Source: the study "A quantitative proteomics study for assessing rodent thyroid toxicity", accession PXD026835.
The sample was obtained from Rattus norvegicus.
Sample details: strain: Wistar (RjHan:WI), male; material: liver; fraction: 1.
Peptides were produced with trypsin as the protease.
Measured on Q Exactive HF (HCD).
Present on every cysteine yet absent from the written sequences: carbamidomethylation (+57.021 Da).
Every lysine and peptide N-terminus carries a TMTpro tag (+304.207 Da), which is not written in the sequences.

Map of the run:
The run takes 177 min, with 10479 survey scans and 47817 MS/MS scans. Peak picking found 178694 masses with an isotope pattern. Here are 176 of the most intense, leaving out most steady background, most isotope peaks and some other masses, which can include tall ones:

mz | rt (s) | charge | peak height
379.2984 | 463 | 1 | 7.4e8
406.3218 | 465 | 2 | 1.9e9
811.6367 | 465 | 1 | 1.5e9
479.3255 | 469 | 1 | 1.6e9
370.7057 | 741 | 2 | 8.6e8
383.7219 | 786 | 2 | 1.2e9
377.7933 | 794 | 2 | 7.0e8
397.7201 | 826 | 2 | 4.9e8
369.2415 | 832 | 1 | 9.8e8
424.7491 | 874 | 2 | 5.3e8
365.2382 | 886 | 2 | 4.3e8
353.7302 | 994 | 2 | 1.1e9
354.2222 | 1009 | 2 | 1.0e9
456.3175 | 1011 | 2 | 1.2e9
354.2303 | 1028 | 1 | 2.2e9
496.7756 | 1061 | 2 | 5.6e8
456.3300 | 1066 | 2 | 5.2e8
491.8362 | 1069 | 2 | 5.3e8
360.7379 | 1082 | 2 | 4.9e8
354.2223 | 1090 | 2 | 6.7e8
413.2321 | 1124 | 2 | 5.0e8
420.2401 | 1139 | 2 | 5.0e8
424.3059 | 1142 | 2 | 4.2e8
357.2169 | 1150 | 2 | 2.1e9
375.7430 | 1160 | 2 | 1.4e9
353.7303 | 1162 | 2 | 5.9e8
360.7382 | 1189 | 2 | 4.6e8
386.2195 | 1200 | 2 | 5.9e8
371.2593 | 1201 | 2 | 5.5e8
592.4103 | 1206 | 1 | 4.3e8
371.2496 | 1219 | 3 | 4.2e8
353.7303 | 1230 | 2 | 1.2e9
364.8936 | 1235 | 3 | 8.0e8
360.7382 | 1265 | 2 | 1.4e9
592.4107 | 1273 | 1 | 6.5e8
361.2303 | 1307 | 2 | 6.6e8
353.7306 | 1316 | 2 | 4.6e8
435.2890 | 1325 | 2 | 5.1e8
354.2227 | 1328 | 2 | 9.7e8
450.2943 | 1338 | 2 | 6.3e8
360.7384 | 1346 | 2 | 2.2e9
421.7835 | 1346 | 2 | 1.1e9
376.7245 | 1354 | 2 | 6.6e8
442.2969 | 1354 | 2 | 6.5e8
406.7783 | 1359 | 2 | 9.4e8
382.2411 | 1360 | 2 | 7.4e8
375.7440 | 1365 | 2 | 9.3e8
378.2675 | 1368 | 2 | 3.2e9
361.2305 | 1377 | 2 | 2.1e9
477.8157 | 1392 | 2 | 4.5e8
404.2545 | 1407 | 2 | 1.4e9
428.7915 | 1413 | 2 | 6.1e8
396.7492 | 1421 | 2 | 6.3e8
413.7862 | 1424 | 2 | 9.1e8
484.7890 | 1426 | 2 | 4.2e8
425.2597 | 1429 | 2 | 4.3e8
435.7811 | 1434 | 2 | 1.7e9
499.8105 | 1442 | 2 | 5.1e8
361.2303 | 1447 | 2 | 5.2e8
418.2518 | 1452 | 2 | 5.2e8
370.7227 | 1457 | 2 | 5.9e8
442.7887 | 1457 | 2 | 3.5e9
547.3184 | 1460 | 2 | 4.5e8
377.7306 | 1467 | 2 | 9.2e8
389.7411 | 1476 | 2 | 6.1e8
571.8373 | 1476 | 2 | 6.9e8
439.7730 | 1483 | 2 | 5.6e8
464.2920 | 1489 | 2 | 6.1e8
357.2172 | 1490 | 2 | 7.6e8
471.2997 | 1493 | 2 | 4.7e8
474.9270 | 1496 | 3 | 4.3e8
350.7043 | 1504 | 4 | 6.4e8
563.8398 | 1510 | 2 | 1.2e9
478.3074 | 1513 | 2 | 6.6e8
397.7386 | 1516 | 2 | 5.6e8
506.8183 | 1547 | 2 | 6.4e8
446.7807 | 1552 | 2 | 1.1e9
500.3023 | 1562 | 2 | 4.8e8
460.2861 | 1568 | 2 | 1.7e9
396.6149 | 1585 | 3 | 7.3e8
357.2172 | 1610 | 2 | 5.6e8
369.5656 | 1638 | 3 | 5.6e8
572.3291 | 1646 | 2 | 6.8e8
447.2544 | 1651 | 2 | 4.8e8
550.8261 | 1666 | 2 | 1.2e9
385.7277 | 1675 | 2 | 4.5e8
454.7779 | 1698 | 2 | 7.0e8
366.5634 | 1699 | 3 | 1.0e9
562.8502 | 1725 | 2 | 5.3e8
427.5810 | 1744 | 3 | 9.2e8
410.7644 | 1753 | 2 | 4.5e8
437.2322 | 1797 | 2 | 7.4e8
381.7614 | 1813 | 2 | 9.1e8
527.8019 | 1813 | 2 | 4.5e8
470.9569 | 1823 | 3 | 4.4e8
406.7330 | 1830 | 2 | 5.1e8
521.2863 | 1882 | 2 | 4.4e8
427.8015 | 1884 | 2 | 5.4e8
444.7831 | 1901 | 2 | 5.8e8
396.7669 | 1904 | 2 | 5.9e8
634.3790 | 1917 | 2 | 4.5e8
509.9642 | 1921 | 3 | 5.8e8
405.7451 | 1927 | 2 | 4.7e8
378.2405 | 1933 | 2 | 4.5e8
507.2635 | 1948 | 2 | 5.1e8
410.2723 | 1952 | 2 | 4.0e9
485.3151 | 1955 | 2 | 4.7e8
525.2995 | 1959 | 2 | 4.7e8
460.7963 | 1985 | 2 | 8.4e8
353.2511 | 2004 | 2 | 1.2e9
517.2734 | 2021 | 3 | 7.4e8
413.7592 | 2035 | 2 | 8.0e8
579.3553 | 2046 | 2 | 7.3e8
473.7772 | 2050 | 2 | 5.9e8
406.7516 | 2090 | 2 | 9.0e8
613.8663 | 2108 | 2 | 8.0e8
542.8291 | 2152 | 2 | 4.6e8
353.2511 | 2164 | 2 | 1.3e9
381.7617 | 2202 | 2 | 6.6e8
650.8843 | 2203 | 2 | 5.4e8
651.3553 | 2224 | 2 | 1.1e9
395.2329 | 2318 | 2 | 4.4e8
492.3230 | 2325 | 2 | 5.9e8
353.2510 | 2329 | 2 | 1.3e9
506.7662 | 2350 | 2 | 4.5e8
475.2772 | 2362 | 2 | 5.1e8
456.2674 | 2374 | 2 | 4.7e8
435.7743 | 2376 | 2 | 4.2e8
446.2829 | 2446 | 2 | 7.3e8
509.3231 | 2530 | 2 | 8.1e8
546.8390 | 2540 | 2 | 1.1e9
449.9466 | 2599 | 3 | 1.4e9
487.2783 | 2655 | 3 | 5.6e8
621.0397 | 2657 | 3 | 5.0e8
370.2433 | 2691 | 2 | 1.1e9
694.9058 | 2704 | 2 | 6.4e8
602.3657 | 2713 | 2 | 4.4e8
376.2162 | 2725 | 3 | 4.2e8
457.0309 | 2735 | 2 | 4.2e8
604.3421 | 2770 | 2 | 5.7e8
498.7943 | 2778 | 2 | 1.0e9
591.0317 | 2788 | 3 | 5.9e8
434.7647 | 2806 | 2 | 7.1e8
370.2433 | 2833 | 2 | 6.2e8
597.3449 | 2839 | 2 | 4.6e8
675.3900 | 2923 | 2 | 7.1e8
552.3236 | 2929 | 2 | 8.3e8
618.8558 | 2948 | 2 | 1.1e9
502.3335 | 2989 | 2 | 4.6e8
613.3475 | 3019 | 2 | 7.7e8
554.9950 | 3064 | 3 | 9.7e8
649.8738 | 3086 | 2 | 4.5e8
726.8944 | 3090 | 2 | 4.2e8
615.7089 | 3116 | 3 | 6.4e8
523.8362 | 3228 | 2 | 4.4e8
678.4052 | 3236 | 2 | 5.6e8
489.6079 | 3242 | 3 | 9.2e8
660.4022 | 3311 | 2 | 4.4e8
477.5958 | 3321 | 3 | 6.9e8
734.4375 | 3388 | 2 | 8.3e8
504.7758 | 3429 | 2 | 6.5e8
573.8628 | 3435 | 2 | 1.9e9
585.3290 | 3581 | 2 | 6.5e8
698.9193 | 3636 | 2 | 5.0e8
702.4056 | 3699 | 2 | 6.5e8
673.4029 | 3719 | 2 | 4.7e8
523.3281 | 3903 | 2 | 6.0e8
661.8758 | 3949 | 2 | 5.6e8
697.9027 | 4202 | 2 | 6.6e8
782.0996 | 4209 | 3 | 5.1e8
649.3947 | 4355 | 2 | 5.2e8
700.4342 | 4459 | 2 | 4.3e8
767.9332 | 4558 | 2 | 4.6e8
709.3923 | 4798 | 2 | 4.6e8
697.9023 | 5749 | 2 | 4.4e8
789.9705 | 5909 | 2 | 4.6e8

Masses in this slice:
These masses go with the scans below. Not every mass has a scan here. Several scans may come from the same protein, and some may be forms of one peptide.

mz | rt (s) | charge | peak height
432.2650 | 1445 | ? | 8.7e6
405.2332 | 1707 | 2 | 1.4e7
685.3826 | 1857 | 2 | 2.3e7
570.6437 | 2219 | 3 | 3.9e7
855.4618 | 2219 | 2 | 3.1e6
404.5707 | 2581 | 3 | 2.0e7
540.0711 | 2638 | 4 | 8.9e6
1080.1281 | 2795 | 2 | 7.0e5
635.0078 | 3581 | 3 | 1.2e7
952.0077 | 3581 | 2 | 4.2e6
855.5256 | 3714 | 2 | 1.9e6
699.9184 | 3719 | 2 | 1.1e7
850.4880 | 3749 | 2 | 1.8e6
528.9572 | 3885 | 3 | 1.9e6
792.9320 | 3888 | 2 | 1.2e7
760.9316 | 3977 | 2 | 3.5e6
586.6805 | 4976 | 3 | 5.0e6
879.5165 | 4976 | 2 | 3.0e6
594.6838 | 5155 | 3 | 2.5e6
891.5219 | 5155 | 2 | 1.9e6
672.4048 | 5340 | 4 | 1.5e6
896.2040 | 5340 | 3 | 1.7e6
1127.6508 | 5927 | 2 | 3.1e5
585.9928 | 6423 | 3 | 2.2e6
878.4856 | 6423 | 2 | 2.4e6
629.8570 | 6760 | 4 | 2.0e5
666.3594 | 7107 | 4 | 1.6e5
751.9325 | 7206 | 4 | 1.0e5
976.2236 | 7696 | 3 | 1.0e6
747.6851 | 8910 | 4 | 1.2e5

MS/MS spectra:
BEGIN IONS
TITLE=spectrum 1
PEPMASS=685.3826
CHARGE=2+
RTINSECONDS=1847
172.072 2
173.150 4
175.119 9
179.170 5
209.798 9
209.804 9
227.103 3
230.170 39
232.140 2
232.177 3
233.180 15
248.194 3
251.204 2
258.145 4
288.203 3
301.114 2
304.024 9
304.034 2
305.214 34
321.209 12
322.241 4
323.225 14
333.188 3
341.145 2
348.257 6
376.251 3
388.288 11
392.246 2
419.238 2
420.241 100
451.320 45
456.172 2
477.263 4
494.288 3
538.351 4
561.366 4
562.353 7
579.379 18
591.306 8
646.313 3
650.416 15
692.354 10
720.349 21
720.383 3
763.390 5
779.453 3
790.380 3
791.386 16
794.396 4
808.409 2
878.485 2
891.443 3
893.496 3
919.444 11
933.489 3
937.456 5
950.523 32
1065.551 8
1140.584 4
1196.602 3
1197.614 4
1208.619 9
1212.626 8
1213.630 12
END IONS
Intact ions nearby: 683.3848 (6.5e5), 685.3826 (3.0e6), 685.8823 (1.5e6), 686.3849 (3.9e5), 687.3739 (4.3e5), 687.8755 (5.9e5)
Candidate: N[Deamidated]GNEAQK [almost certain]
Interpreted peaks: 451.320 (y1); 579.379 (y2); 650.416 (y3); 779.453 (y4); 893.496 (y5); 950.523 (y6); 420.241 (b1); 477.263 (b2); 591.306 (b3); 720.349 (b4); 791.386 (b5); 919.444 (b6); 561.366 (y2-H2O); 562.353 (y2-NH3); 933.489 (y6-NH3); 392.246 (a1); 692.354 (a4); 763.390 (a5); 891.443 (a6); 172.072 (internal GN); 301.114 (internal GNE); 305.214 (whole tag)

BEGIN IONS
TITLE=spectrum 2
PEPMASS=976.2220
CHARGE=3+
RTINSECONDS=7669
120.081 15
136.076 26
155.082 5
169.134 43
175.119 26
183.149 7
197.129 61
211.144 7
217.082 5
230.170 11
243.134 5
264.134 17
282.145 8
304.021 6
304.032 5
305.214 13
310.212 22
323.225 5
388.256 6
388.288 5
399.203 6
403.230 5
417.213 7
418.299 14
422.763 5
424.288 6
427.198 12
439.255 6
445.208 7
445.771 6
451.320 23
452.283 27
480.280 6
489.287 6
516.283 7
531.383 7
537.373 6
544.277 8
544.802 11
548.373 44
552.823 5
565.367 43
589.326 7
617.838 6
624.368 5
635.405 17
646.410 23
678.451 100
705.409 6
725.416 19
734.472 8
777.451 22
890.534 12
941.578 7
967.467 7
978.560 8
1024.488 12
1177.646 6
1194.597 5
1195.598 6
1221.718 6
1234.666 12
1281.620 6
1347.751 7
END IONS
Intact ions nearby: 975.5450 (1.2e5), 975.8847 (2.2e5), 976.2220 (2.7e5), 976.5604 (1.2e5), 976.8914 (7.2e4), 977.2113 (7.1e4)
Candidate: unassigned

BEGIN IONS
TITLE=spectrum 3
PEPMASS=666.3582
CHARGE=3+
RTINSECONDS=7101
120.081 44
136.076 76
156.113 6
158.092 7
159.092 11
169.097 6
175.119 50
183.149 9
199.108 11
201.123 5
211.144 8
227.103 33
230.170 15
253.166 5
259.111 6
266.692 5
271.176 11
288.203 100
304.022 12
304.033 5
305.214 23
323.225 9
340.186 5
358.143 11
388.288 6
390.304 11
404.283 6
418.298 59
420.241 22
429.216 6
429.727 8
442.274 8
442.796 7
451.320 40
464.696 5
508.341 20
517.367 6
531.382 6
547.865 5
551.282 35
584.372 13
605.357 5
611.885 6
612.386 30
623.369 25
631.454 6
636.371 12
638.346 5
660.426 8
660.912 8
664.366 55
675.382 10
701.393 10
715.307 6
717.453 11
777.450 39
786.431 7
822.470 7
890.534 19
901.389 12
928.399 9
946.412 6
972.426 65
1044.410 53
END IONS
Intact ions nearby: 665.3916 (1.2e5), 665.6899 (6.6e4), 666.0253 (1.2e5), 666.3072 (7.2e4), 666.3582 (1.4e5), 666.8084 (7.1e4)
Candidate: no peptide assigned

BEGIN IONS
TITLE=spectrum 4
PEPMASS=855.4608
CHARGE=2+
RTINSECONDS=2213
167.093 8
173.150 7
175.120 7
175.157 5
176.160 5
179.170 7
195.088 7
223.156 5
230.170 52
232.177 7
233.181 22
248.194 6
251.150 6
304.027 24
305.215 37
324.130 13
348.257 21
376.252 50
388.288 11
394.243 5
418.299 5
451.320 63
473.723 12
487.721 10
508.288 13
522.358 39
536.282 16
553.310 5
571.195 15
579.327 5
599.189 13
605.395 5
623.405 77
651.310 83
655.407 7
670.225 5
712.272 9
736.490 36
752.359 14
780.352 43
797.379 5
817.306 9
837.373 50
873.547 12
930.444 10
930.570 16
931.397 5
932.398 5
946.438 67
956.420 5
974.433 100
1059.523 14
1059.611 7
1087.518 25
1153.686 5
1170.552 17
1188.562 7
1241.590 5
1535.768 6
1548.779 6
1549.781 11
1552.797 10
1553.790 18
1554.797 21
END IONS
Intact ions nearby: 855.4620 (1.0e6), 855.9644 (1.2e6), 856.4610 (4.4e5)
Candidate: ACDEGHITAK [almost certain]
Interpreted peaks: 451.320 (y1); 522.358 (y2); 623.405 (y3); 736.490 (y4); 873.547 (y5); 930.570 (y6); 1059.611 (y7); 376.252 (b1); 536.282 (b2); 651.310 (b3); 780.352 (b4); 837.373 (b5); 974.433 (b6); 487.721 (b6(2+)); 1087.518 (b7); 1188.562 (b8); 605.395 (y3-H2O); 956.420 (b6-H2O); 1170.552 (b8-H2O); 1241.590 (b9-H2O); 348.257 (a1); 508.288 (a2); 752.359 (a4); 946.438 (a6); 1059.523 (a7); 167.093 (internal GH-CO); 195.088 (internal GH); 223.156 (internal HI-CO); 251.150 (internal HI); 324.130 (internal EGH); 305.215 (whole tag)

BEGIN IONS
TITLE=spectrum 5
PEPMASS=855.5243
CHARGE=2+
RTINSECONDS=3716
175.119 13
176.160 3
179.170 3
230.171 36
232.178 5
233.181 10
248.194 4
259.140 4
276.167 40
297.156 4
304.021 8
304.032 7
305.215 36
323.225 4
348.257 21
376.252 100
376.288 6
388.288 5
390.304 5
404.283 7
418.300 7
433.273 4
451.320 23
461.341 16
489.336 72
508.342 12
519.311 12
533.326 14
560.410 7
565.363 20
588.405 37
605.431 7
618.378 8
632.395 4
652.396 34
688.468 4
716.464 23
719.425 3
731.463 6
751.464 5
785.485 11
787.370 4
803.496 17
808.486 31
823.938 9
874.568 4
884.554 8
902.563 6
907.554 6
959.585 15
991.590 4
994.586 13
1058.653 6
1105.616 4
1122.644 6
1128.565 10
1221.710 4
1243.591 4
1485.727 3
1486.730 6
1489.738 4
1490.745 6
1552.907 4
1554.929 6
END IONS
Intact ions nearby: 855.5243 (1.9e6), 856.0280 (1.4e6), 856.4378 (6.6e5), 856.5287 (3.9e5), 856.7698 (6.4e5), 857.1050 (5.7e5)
Candidate: AIVQSVGVSGGK [almost certain]
Interpreted peaks: 451.320 (y1); 508.342 (y2); 565.363 (y3); 652.396 (y4); 751.464 (y5); 808.486 (y6); 907.554 (y7); 994.586 (y8); 1122.644 (y9); 1221.710 (y10); 376.252 (b1); 489.336 (b2); 588.405 (b3); 716.464 (b4); 803.496 (b5); 902.563 (b6); 959.585 (b7); 1058.653 (b8); 1105.616 (y9-NH3); 785.485 (b5-H2O); 884.554 (b6-H2O); 348.257 (a1); 461.341 (a2); 560.410 (a3); 688.468 (a4); 874.568 (a6); 305.215 (whole tag)

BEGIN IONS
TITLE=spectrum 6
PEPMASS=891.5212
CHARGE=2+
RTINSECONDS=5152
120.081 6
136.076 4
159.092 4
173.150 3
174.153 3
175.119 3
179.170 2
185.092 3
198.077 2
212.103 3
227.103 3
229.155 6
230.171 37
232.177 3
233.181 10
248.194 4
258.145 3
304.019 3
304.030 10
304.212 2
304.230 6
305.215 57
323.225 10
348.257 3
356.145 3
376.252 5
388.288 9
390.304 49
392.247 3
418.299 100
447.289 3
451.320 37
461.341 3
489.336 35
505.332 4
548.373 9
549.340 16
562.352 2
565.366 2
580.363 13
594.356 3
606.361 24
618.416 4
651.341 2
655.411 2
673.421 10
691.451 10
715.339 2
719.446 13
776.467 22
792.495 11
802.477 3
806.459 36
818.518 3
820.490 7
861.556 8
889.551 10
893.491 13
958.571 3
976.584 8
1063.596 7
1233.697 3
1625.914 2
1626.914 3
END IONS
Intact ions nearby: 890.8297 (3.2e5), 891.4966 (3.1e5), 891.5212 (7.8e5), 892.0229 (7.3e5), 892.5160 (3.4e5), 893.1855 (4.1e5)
Candidate: IMGLGLSPEEK [almost certain]
Interpreted peaks: 451.320 (y1); 580.363 (y2); 806.459 (y4); 893.491 (y5); 1063.596 (y7); 1233.697 (y9); 418.299 (b1); 549.340 (b2); 606.361 (b3); 719.446 (b4); 776.467 (b5); 889.551 (b6); 976.584 (b7); 562.352 (y2-H2O); 958.571 (b7-H2O); 390.304 (a1); 691.451 (a4); 861.556 (a6); 185.092 (internal SP); 227.103 (internal PE); 258.145 (internal GLS); 356.145 (internal PEE); 305.215 (whole tag)

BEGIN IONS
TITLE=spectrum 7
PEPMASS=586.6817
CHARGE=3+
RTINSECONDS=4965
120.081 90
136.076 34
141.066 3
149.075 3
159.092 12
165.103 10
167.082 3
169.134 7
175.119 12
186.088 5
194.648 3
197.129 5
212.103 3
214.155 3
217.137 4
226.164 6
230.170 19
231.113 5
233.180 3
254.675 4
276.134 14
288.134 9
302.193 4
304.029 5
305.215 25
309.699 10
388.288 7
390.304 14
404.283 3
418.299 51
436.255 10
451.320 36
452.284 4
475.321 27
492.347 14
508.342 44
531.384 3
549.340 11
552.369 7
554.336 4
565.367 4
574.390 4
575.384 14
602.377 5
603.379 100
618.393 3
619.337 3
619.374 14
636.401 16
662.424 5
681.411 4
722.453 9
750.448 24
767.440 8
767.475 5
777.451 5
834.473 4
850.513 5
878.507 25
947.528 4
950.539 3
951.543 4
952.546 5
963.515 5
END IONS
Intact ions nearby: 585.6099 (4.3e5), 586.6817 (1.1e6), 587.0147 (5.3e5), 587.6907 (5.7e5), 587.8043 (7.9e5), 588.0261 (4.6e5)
Candidate: IGQFQLMQGK [almost certain]
Interpreted peaks: 451.320 (y1); 226.164 (y1(2+)); 508.342 (y2); 254.675 (y2(2+)); 636.401 (y3); 767.440 (y4); 418.299 (b1); 475.321 (b2); 603.379 (b3); 750.448 (b4); 878.507 (b5); 618.393 (y3-H2O); 619.374 (y3-NH3); 390.304 (a1); 575.384 (a3); 722.453 (a4); 850.513 (a5); 186.088 (internal GQ); 276.134 (internal QF); 120.081 (immonium F); 305.215 (whole tag)

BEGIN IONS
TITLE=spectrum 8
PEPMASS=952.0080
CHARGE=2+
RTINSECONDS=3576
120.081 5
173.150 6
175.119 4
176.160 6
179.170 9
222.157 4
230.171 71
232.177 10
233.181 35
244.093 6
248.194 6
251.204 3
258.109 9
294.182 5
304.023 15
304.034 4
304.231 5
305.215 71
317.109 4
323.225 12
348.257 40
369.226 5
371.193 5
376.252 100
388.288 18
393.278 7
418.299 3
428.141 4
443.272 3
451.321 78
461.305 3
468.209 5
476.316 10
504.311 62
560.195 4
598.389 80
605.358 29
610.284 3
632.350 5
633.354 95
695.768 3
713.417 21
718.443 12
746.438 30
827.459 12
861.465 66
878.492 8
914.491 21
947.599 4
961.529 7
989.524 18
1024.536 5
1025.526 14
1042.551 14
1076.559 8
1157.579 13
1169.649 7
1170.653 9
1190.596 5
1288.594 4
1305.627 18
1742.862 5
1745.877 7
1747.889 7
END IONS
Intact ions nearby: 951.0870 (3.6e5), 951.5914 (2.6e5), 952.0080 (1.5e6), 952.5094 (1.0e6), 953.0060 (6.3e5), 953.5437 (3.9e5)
Candidate: AQEIDQSNDFK [almost certain]
Interpreted peaks: 451.321 (y1); 598.389 (y2); 713.417 (y3); 827.459 (y4); 914.491 (y5); 1042.551 (y6); 1157.579 (y7); 376.252 (b1); 504.311 (b2); 633.354 (b3); 746.438 (b4); 861.465 (b5); 989.524 (b6); 1076.559 (b7); 1190.596 (b8); 1305.627 (b9); 1024.536 (y6-H2O); 1025.526 (y6-NH3); 1288.594 (b9-NH3); 348.257 (a1); 476.316 (a2); 605.358 (a3); 718.443 (a4); 961.529 (a6); 244.093 (internal DQ); 258.109 (internal QE); 317.109 (internal SND); 371.193 (internal QEI); 120.081 (immonium F); 305.215 (whole tag)

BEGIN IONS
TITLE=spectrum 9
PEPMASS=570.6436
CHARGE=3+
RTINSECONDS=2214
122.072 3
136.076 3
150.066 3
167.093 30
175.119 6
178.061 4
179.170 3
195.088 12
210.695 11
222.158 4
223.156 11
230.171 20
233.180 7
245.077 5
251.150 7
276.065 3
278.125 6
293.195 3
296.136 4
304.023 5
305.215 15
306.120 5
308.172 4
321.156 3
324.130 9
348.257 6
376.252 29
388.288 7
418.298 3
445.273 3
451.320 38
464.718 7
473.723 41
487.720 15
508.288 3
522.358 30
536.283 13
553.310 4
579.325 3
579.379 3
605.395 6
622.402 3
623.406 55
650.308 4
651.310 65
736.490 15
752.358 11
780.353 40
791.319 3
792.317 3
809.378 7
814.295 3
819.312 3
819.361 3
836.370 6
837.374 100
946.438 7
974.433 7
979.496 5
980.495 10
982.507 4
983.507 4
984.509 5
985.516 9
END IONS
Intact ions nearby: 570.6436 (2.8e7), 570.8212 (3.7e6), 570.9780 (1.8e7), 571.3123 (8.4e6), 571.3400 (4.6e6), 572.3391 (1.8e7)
Same neutral mass as scan 4, in a different charge state and at about the same time. Shared peaks include scan 4's b4, b5, b6, b6(2+), y1, y2, y3 and y4.
Candidate: ACDEGHITAK [almost certain]
Interpreted peaks: 451.320 (y1); 522.358 (y2); 623.406 (y3); 736.490 (y4); 376.252 (b1); 536.283 (b2); 651.310 (b3); 780.353 (b4); 837.374 (b5); 974.433 (b6); 487.720 (b6(2+)); 605.395 (y3-H2O); 819.361 (b5-H2O); 348.257 (a1); 508.288 (a2); 752.358 (a4); 809.378 (a5); 946.438 (a6); 167.093 (internal GH-CO); 195.088 (internal GH); 223.156 (internal HI-CO); 245.077 (internal DE); 251.150 (internal HI); 276.065 (internal CD); 306.120 (internal EGH-H2O); 308.172 (internal GHI); 324.130 (internal EGH); 305.215 (whole tag)

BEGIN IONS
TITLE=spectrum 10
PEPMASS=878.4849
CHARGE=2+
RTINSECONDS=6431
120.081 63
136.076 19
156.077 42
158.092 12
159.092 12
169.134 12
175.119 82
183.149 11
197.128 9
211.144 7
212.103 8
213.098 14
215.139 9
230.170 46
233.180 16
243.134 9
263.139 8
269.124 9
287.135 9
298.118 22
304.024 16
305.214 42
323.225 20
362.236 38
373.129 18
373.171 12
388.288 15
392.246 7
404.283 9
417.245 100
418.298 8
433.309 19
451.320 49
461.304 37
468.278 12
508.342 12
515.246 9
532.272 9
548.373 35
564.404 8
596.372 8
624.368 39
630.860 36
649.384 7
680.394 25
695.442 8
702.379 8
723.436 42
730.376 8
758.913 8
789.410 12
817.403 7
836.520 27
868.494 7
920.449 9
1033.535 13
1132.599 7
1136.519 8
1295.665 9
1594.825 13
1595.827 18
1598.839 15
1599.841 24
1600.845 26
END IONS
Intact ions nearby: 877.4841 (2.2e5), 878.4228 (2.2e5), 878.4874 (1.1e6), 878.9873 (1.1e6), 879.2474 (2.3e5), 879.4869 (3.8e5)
Candidate: GVYVLMSGLDLER [almost certain]
Interpreted peaks: 175.119 (y1); 417.245 (y3); 532.272 (y4); 702.379 (y6); 789.410 (y7); 920.449 (y8); 1033.535 (y9); 1132.599 (y10); 1295.665 (y11); 362.236 (b1); 461.304 (b2); 624.368 (b3); 723.436 (b4); 836.520 (b5); 158.092 (y1-NH3); 287.135 (y2-NH3); 515.246 (y4-NH3); 433.309 (a2); 596.372 (a3); 695.442 (a4); 373.171 (internal SGLD); 136.076 (immonium Y); 305.214 (whole tag)

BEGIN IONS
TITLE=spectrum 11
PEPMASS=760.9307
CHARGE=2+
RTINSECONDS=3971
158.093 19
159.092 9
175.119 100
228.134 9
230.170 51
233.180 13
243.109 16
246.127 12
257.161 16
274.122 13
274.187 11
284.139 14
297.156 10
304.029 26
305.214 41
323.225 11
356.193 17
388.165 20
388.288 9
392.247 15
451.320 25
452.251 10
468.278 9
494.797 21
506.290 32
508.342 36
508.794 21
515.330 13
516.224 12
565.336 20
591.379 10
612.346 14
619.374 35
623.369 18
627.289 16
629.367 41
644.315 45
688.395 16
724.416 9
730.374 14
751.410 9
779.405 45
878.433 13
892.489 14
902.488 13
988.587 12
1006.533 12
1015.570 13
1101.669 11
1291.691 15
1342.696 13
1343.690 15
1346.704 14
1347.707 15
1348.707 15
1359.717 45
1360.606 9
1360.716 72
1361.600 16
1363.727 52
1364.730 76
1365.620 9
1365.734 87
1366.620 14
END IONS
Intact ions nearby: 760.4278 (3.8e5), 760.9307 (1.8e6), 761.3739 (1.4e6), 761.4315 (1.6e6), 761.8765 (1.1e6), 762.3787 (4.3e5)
Candidate: SNLCINQIVR [almost certain]
Interpreted peaks: 175.119 (y1); 274.187 (y2); 515.330 (y4); 902.488 (y7); 1015.570 (y8); 392.247 (b1); 506.290 (b2); 619.374 (b3); 779.405 (b4); 892.489 (b5); 1006.533 (b6); 158.093 (y1-NH3); 257.161 (y2-NH3); 612.346 (y5-NH3); 591.379 (a3); 751.410 (a4); 356.193 (internal INQ); 388.165 (internal NLC); 516.224 (internal CINQ); 305.214 (whole tag)

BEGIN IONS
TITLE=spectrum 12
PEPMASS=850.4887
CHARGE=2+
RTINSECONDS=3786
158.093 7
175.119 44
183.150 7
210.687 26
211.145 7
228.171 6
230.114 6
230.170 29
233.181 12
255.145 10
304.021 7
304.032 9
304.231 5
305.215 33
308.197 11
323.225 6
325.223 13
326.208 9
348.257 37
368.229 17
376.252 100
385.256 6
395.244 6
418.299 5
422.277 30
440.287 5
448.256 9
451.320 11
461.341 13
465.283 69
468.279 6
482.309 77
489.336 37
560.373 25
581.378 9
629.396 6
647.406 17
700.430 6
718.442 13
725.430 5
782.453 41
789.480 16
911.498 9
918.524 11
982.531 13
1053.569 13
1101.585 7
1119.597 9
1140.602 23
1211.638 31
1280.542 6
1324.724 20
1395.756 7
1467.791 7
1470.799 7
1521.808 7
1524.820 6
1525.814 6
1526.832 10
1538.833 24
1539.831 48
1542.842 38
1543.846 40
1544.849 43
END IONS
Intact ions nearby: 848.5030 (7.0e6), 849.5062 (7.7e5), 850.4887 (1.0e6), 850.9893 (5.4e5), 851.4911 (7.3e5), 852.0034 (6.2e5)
Candidate: AIASAAEGGSVPPIR [almost certain]
Interpreted peaks: 175.119 (y1); 385.256 (y3); 482.309 (y4); 581.378 (y5); 725.430 (y7); 782.453 (y8); 911.498 (y9); 982.531 (y10); 1053.569 (y11); 1140.602 (y12); 1211.638 (y13); 1324.724 (y14); 376.252 (b1); 489.336 (b2); 560.373 (b3); 647.406 (b4); 718.442 (b5); 789.480 (b6); 918.524 (b7); 1119.597 (b10); 158.093 (y1-NH3); 368.229 (y3-NH3); 465.283 (y4-NH3); 629.396 (b4-H2O); 700.430 (b5-H2O); 1101.585 (b10-H2O); 348.257 (a1); 461.341 (a2); 183.150 (internal PI-CO); 211.145 (internal PI); 230.114 (internal ASA); 308.197 (internal PPI); 305.215 (whole tag)

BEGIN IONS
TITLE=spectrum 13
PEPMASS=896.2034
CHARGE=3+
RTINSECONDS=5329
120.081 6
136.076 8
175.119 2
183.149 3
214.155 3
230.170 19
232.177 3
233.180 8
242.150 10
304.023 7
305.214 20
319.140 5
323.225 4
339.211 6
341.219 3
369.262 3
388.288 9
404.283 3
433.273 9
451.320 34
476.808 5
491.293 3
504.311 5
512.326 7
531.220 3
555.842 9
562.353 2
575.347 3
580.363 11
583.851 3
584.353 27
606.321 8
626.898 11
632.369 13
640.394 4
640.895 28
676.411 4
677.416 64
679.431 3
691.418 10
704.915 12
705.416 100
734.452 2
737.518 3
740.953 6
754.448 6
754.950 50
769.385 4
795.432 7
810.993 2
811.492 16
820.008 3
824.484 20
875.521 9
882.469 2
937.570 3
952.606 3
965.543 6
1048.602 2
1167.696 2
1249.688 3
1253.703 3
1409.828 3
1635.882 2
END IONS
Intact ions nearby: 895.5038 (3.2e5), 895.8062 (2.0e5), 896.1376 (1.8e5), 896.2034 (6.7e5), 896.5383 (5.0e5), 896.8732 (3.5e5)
Candidate: KSQASGIEVIQLFPEK [almost certain]
Interpreted peaks: 451.320 (y1); 580.363 (y2); 677.416 (y3); 339.211 (y3(2+)); 824.484 (y4); 937.570 (y5); 737.518 (b1); 369.262 (b1(2+)); 952.606 (b3); 476.808 (b3(2+)); 512.326 (b4(2+)); 555.842 (b5(2+)); 1167.696 (b6); 584.353 (b6(2+)); 640.895 (b7(2+)); 1409.828 (b8); 705.416 (b8(2+)); 754.950 (b9(2+)); 811.492 (b10(2+)); 875.521 (b11(2+)); 562.353 (y2-H2O); 1048.602 (y6-NH3); 575.347 (b6-H2O(2+)); 214.155 (internal IQ-CO); 242.150 (internal IQ); 341.219 (internal VIQ); 120.081 (immonium F); 305.214 (whole tag)

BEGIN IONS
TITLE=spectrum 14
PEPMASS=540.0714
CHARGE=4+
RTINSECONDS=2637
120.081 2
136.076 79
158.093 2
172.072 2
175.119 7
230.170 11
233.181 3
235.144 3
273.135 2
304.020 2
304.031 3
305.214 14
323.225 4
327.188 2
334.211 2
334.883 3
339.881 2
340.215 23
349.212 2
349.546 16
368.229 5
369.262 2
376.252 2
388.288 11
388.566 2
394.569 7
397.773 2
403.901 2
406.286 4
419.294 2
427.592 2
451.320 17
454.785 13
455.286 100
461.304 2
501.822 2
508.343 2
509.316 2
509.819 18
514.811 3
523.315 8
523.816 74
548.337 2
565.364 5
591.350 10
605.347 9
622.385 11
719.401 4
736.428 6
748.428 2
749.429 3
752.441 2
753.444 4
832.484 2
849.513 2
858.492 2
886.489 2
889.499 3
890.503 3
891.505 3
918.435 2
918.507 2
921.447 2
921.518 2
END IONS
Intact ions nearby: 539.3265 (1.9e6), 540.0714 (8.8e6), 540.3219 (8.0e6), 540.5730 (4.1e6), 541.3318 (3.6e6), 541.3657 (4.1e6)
Candidate: KGDHYVLNGNK [almost certain]
Interpreted peaks: 451.320 (y1); 565.364 (y2); 622.385 (y3); 736.428 (y4); 849.513 (y5); 369.262 (b1(2+)); 397.773 (b2(2+)); 455.286 (b3(2+)); 523.816 (b4(2+)); 349.546 (b4(3+)); 605.347 (b5(2+)); 403.901 (b5(3+)); 548.337 (y2-NH3); 719.401 (y4-NH3); 832.484 (y5-NH3); 514.811 (b4-H2O(2+)); 172.072 (internal NG); 136.076 (immonium Y); 305.214 (whole tag)

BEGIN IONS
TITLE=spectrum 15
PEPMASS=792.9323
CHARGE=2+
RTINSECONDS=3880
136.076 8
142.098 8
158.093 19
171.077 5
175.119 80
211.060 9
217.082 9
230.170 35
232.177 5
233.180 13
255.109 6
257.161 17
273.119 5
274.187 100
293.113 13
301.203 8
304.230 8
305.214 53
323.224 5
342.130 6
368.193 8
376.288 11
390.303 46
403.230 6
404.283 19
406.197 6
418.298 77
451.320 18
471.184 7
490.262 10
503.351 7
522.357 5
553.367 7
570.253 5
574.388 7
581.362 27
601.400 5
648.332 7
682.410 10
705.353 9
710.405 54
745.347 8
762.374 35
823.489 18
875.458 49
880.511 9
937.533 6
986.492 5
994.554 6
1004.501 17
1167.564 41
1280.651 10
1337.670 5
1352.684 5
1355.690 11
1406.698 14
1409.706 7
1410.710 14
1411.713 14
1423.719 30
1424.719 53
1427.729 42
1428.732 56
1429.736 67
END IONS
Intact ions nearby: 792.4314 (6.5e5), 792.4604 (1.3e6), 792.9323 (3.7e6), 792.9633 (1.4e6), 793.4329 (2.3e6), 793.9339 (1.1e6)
Candidate: LYEIGGGTSEVR [almost certain]
Interpreted peaks: 175.119 (y1); 274.187 (y2); 403.230 (y3); 490.262 (y4); 648.332 (y6); 705.353 (y7); 762.374 (y8); 875.458 (y9); 1004.501 (y10); 1167.564 (y11); 418.298 (b1); 581.362 (b2); 710.405 (b3); 823.489 (b4); 880.511 (b5); 937.533 (b6); 994.554 (b7); 158.093 (y1-NH3); 257.161 (y2-NH3); 745.347 (y8-NH3); 986.492 (y10-H2O); 390.303 (a1); 553.367 (a2); 682.410 (a3); 217.082 (internal SE); 273.119 (internal GGGT); 293.113 (internal YE); 406.197 (internal YEI); 136.076 (immonium Y); 305.214 (whole tag)

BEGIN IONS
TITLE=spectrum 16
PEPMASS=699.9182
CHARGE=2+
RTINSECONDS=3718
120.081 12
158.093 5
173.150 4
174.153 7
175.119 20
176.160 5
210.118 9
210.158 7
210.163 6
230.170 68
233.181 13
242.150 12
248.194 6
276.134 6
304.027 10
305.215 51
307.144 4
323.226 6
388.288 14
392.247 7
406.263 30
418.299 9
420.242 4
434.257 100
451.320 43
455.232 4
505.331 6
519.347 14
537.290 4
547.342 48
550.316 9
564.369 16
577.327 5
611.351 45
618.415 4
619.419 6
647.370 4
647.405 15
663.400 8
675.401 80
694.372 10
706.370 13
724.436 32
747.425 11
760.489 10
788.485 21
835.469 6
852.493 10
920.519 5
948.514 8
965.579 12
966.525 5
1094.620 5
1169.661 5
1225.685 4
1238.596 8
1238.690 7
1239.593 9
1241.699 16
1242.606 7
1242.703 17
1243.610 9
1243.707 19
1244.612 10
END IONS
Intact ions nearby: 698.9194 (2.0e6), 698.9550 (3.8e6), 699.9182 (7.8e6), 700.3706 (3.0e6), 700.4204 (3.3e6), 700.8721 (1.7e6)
Candidate: unknown

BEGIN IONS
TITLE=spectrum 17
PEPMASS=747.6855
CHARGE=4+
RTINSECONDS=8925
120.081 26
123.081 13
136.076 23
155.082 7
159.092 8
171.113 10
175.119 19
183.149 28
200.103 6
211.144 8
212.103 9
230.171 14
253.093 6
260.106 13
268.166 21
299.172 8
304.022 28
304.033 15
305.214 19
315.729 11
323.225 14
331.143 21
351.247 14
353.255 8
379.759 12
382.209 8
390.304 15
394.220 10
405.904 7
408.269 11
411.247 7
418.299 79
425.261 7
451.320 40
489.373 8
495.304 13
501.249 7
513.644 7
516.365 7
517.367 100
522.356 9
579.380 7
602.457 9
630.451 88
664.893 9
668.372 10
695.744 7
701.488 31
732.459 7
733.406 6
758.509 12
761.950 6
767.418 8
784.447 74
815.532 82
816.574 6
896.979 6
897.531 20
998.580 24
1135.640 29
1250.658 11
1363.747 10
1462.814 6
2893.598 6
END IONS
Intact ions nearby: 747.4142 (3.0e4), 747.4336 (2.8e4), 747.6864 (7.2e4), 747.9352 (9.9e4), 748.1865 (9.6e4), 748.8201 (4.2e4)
Candidate: LVLAGGPLGIMQAVLDHTIPYLHVR [almost certain]
Interpreted peaks: 175.119 (y1); 411.247 (y3); 784.447 (y6); 897.531 (y7); 998.580 (y8); 1135.640 (y9); 1250.658 (y10); 1363.747 (y11); 1462.814 (y12); 896.979 (y15(2+)); 418.299 (b1); 517.367 (b2); 630.451 (b3); 701.488 (b4); 758.509 (b5); 815.532 (b6); 394.220 (y3-NH3); 390.304 (a1); 489.373 (a2); 602.457 (a3); 155.082 (internal GP); 171.113 (internal LG); 183.149 (internal PL-CO); 200.103 (internal QA); 211.144 (internal PL); 212.103 (internal GGP); 253.093 (internal DH); 260.106 (internal MQ); 268.166 (internal GPL); 299.172 (internal QAV); 331.143 (internal MQA); 136.076 (immonium Y); 305.214 (whole tag)

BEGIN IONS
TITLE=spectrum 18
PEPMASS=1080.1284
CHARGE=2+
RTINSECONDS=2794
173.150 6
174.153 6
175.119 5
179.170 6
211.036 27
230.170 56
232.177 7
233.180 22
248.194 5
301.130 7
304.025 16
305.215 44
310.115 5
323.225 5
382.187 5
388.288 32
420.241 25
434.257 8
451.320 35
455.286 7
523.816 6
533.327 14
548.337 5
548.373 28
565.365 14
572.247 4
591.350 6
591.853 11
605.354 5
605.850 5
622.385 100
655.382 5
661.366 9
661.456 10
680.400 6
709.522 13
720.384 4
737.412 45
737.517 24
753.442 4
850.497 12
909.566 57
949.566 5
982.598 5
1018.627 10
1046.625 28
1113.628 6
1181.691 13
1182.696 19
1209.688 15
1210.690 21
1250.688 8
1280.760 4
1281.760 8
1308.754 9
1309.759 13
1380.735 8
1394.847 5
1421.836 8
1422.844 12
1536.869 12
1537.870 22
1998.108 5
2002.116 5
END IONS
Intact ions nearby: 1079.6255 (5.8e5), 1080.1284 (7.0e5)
Candidate: KGDHYVLN[Deamidated]GNK picked at isotope +1 [highly likely]
Interpreted peaks: 451.320 (y1); 565.365 (y2); 622.385 (y3); 737.412 (y4); 850.497 (y5); 949.566 (y6); 737.517 (b1); 909.566 (b3); 1046.625 (b4); 1209.688 (b5); 1308.754 (b6); 1421.836 (b7); 1536.869 (b8); 548.337 (y2-NH3); 720.384 (y4-NH3); 709.522 (a1); 1018.627 (a4); 1181.691 (a5); 1280.760 (a6); 301.130 (internal HY); 310.115 (internal GDH); 305.215 (whole tag); 1182.696 (a5 13C); 1210.690 (b5 13C); 1281.760 (a6 13C); 1309.759 (b6 13C); 1422.844 (b7 13C); 1537.870 (b8 13C)

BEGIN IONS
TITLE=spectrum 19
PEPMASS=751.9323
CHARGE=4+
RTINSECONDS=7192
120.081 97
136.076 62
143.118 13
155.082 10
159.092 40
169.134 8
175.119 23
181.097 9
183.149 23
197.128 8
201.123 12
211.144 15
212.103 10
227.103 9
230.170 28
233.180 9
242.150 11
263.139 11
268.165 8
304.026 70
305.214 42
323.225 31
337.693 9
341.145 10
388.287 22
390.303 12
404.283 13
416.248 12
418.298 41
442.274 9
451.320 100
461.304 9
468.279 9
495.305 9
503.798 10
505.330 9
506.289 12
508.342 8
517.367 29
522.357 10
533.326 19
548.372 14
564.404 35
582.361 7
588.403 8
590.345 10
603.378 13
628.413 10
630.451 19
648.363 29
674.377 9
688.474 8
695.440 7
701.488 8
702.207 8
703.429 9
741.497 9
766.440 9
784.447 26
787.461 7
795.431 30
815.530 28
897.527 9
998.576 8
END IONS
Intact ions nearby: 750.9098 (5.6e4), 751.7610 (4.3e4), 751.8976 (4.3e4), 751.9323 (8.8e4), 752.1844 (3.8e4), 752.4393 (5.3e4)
Candidate: LVLAGGPLGIM[Oxidation]QAVLDHTIPYLHVR picked at isotope +1 [more likely than not]; alternatively LVLAGGPLGIM[Oxidation]Q[Deamidated]AVLDHTIPYLHVR [less likely]
Deamidation and a 13C precursor both add about 1 Da.
Interpreted peaks for the first candidate: 175.119 (y1); 784.447 (y6); 897.527 (y7); 998.576 (y8); 418.298 (b1); 517.367 (b2); 630.451 (b3); 701.488 (b4); 815.530 (b6); 390.303 (a1); 212.103 (internal GGP); 242.150 (internal LAG); 268.165 (internal GPL); 136.076 (immonium Y); 305.214 (whole tag)

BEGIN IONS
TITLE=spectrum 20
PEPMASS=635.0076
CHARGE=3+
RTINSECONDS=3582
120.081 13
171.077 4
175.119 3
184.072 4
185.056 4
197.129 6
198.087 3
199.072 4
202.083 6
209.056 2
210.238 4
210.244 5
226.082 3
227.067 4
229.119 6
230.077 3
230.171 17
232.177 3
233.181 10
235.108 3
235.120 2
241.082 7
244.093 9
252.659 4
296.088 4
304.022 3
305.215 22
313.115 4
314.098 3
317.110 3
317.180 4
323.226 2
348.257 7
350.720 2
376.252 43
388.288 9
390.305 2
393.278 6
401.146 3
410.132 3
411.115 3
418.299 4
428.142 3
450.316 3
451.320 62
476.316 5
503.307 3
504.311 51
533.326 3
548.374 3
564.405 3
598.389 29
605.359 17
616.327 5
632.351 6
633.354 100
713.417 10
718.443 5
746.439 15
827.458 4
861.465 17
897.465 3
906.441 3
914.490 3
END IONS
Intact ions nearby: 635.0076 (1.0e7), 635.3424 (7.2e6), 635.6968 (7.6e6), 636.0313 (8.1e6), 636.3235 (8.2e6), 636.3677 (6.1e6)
The same neutral mass as scan 8, at another charge and at about the same time. Recurring here: that scan's b3, b4, b5, y1, y2, y3, y4 and y5.
Candidate: AQEIDQSNDFK [almost certain]
Interpreted peaks: 451.320 (y1); 598.389 (y2); 713.417 (y3); 827.458 (y4); 914.490 (y5); 376.252 (b1); 504.311 (b2); 633.354 (b3); 746.439 (b4); 861.465 (b5); 897.465 (y5-NH3); 616.327 (b3-NH3); 348.257 (a1); 476.316 (a2); 605.359 (a3); 718.443 (a4); 184.072 (internal SN-H2O); 202.083 (internal SN); 229.119 (internal ID); 230.077 (internal ND); 244.093 (internal DQ); 317.110 (internal SND); 120.081 (immonium F); 305.215 (whole tag)

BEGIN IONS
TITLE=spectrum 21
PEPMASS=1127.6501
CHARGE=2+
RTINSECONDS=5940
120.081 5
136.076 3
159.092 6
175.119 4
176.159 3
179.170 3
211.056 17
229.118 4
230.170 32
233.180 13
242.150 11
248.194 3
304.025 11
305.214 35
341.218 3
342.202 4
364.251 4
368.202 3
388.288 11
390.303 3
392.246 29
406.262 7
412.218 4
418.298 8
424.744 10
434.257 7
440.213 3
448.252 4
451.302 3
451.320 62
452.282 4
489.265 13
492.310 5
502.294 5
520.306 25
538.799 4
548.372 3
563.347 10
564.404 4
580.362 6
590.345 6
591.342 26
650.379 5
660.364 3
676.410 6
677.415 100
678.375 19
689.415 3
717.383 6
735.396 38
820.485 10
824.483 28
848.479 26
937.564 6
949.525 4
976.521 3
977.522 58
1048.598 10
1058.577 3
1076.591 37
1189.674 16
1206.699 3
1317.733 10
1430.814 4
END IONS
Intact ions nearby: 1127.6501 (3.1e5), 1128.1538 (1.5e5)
Compared with scan 13, the neutral mass is about 432.30 Da lighter. Shared peaks include that scan's y1, y2, y3, y4 and y5. Shifted by that mass: that scan's b3 to 520.306 (b2 here), b6 to 735.396 (b5 here), b8 to 977.522 (b7 here).
Candidate: SQASGIEVIQLFPEK [almost certain]
Interpreted peaks: 451.320 (y1); 580.362 (y2); 677.415 (y3); 824.483 (y4); 937.564 (y5); 392.246 (b1); 520.306 (b2); 591.342 (b3); 678.375 (b4); 735.396 (b5); 848.479 (b6); 977.522 (b7); 1076.591 (b8); 1189.674 (b9); 1317.733 (b10); 1430.814 (b11); 1048.598 (y6-NH3); 502.294 (b2-H2O); 660.364 (b4-H2O); 717.383 (b5-H2O); 1058.577 (b8-H2O); 364.251 (a1); 492.310 (a2); 563.347 (a3); 650.379 (a4); 820.485 (a6); 949.525 (a7); 229.118 (internal EV); 242.150 (internal IQ); 341.218 (internal VIQ); 342.202 (internal IEV); 120.081 (immonium F); 305.214 (whole tag)

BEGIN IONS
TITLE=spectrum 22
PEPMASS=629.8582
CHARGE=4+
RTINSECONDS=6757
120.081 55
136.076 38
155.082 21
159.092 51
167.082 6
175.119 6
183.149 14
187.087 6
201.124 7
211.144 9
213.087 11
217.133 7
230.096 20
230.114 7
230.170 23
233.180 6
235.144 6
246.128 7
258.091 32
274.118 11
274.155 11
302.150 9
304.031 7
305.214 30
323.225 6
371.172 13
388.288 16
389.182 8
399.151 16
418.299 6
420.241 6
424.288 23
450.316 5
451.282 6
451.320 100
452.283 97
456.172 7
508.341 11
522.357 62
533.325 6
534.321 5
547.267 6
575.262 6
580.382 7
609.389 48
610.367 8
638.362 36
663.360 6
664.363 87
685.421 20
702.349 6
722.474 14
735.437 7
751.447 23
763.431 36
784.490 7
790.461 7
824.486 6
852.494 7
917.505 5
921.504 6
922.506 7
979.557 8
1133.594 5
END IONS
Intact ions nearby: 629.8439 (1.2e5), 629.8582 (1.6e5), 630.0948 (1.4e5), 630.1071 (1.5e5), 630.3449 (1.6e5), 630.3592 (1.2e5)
Candidate: FWITNGPDADVLVVYAK [almost certain]
Interpreted peaks: 451.320 (y1); 522.357 (y2); 685.421 (y3); 784.490 (y4); 452.283 (b1); 638.362 (b2); 751.447 (b3); 852.494 (b4); 424.288 (a1); 610.367 (a2); 155.082 (internal GP); 213.087 (internal PD); 399.151 (internal PDAD); 120.081 (immonium F); 136.076 (immonium Y); 159.092 (immonium W); 305.214 (whole tag)

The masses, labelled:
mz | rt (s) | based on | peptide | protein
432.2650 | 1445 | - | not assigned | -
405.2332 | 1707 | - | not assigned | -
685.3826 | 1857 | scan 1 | N[Deamidated]GNEAQK | Ivd
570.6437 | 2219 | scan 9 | ACDEGHITAK | Ivd
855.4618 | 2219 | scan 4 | ACDEGHITAK | Ivd
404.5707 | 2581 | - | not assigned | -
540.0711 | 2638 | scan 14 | KGDHYVLNGNK | Ivd
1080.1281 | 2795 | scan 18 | KGDHYVLN[Deamidated]GNK picked at isotope +1 | Ivd
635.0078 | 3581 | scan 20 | AQEIDQSNDFK | Ivd
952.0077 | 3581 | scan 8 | AQEIDQSNDFK | Ivd
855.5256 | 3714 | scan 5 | AIVQSVGVSGGK | Aifm1
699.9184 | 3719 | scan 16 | not assigned | -
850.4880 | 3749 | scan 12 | AIASAAEGGSVPPIR | Aifm1
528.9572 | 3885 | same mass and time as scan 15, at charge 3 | LYEIGGGTSEVR | Ivd
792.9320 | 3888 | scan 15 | LYEIGGGTSEVR | Ivd
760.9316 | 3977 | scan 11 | SNLCINQIVR | Ivd
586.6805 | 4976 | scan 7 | IGQFQLMQGK | Ivd
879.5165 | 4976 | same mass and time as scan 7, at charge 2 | IGQFQLMQGK | Ivd
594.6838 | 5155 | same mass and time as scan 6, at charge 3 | IMGLGLSPEEK | Aifm1
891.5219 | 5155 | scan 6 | IMGLGLSPEEK | Aifm1
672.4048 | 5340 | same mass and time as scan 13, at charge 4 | KSQASGIEVIQLFPEK | Aifm1
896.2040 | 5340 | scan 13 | KSQASGIEVIQLFPEK | Aifm1
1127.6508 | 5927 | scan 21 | SQASGIEVIQLFPEK | Aifm1
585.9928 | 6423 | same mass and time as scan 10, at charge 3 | GVYVLMSGLDLER | Ivd
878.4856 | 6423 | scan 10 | GVYVLMSGLDLER | Ivd
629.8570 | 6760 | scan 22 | FWITNGPDADVLVVYAK | Ivd
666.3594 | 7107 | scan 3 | not assigned | -
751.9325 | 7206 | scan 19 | LVLAGGPLGIM[Oxidation]QAVLDHTIPYLHVR picked at isotope +1 (uncertain) | Ivd
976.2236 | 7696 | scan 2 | not assigned | -
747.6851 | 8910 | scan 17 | LVLAGGPLGIMQAVLDHTIPYLHVR | Ivd

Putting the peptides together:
- Scans 1, 4, 7, 8, 9, 10, 11, 14, 15, 17, 18, 19, 20 and 22: 10 peptides of Isovaleryl-CoA dehydrogenase, mitochondrial (Ivd, P12007). These scans cover residues 66-76, 131-147, 184-211, 273-310, 317-326, 347-356 and 400-411 of its 424 residues.
- Scans 5, 6, 12, 13 and 21: 5 peptides of Apoptosis-inducing factor 1, mitochondrial (Aifm1, Q9JM53). These scans cover residues 98-108, 112-126, 321-336 and 366-377 of its 612 residues.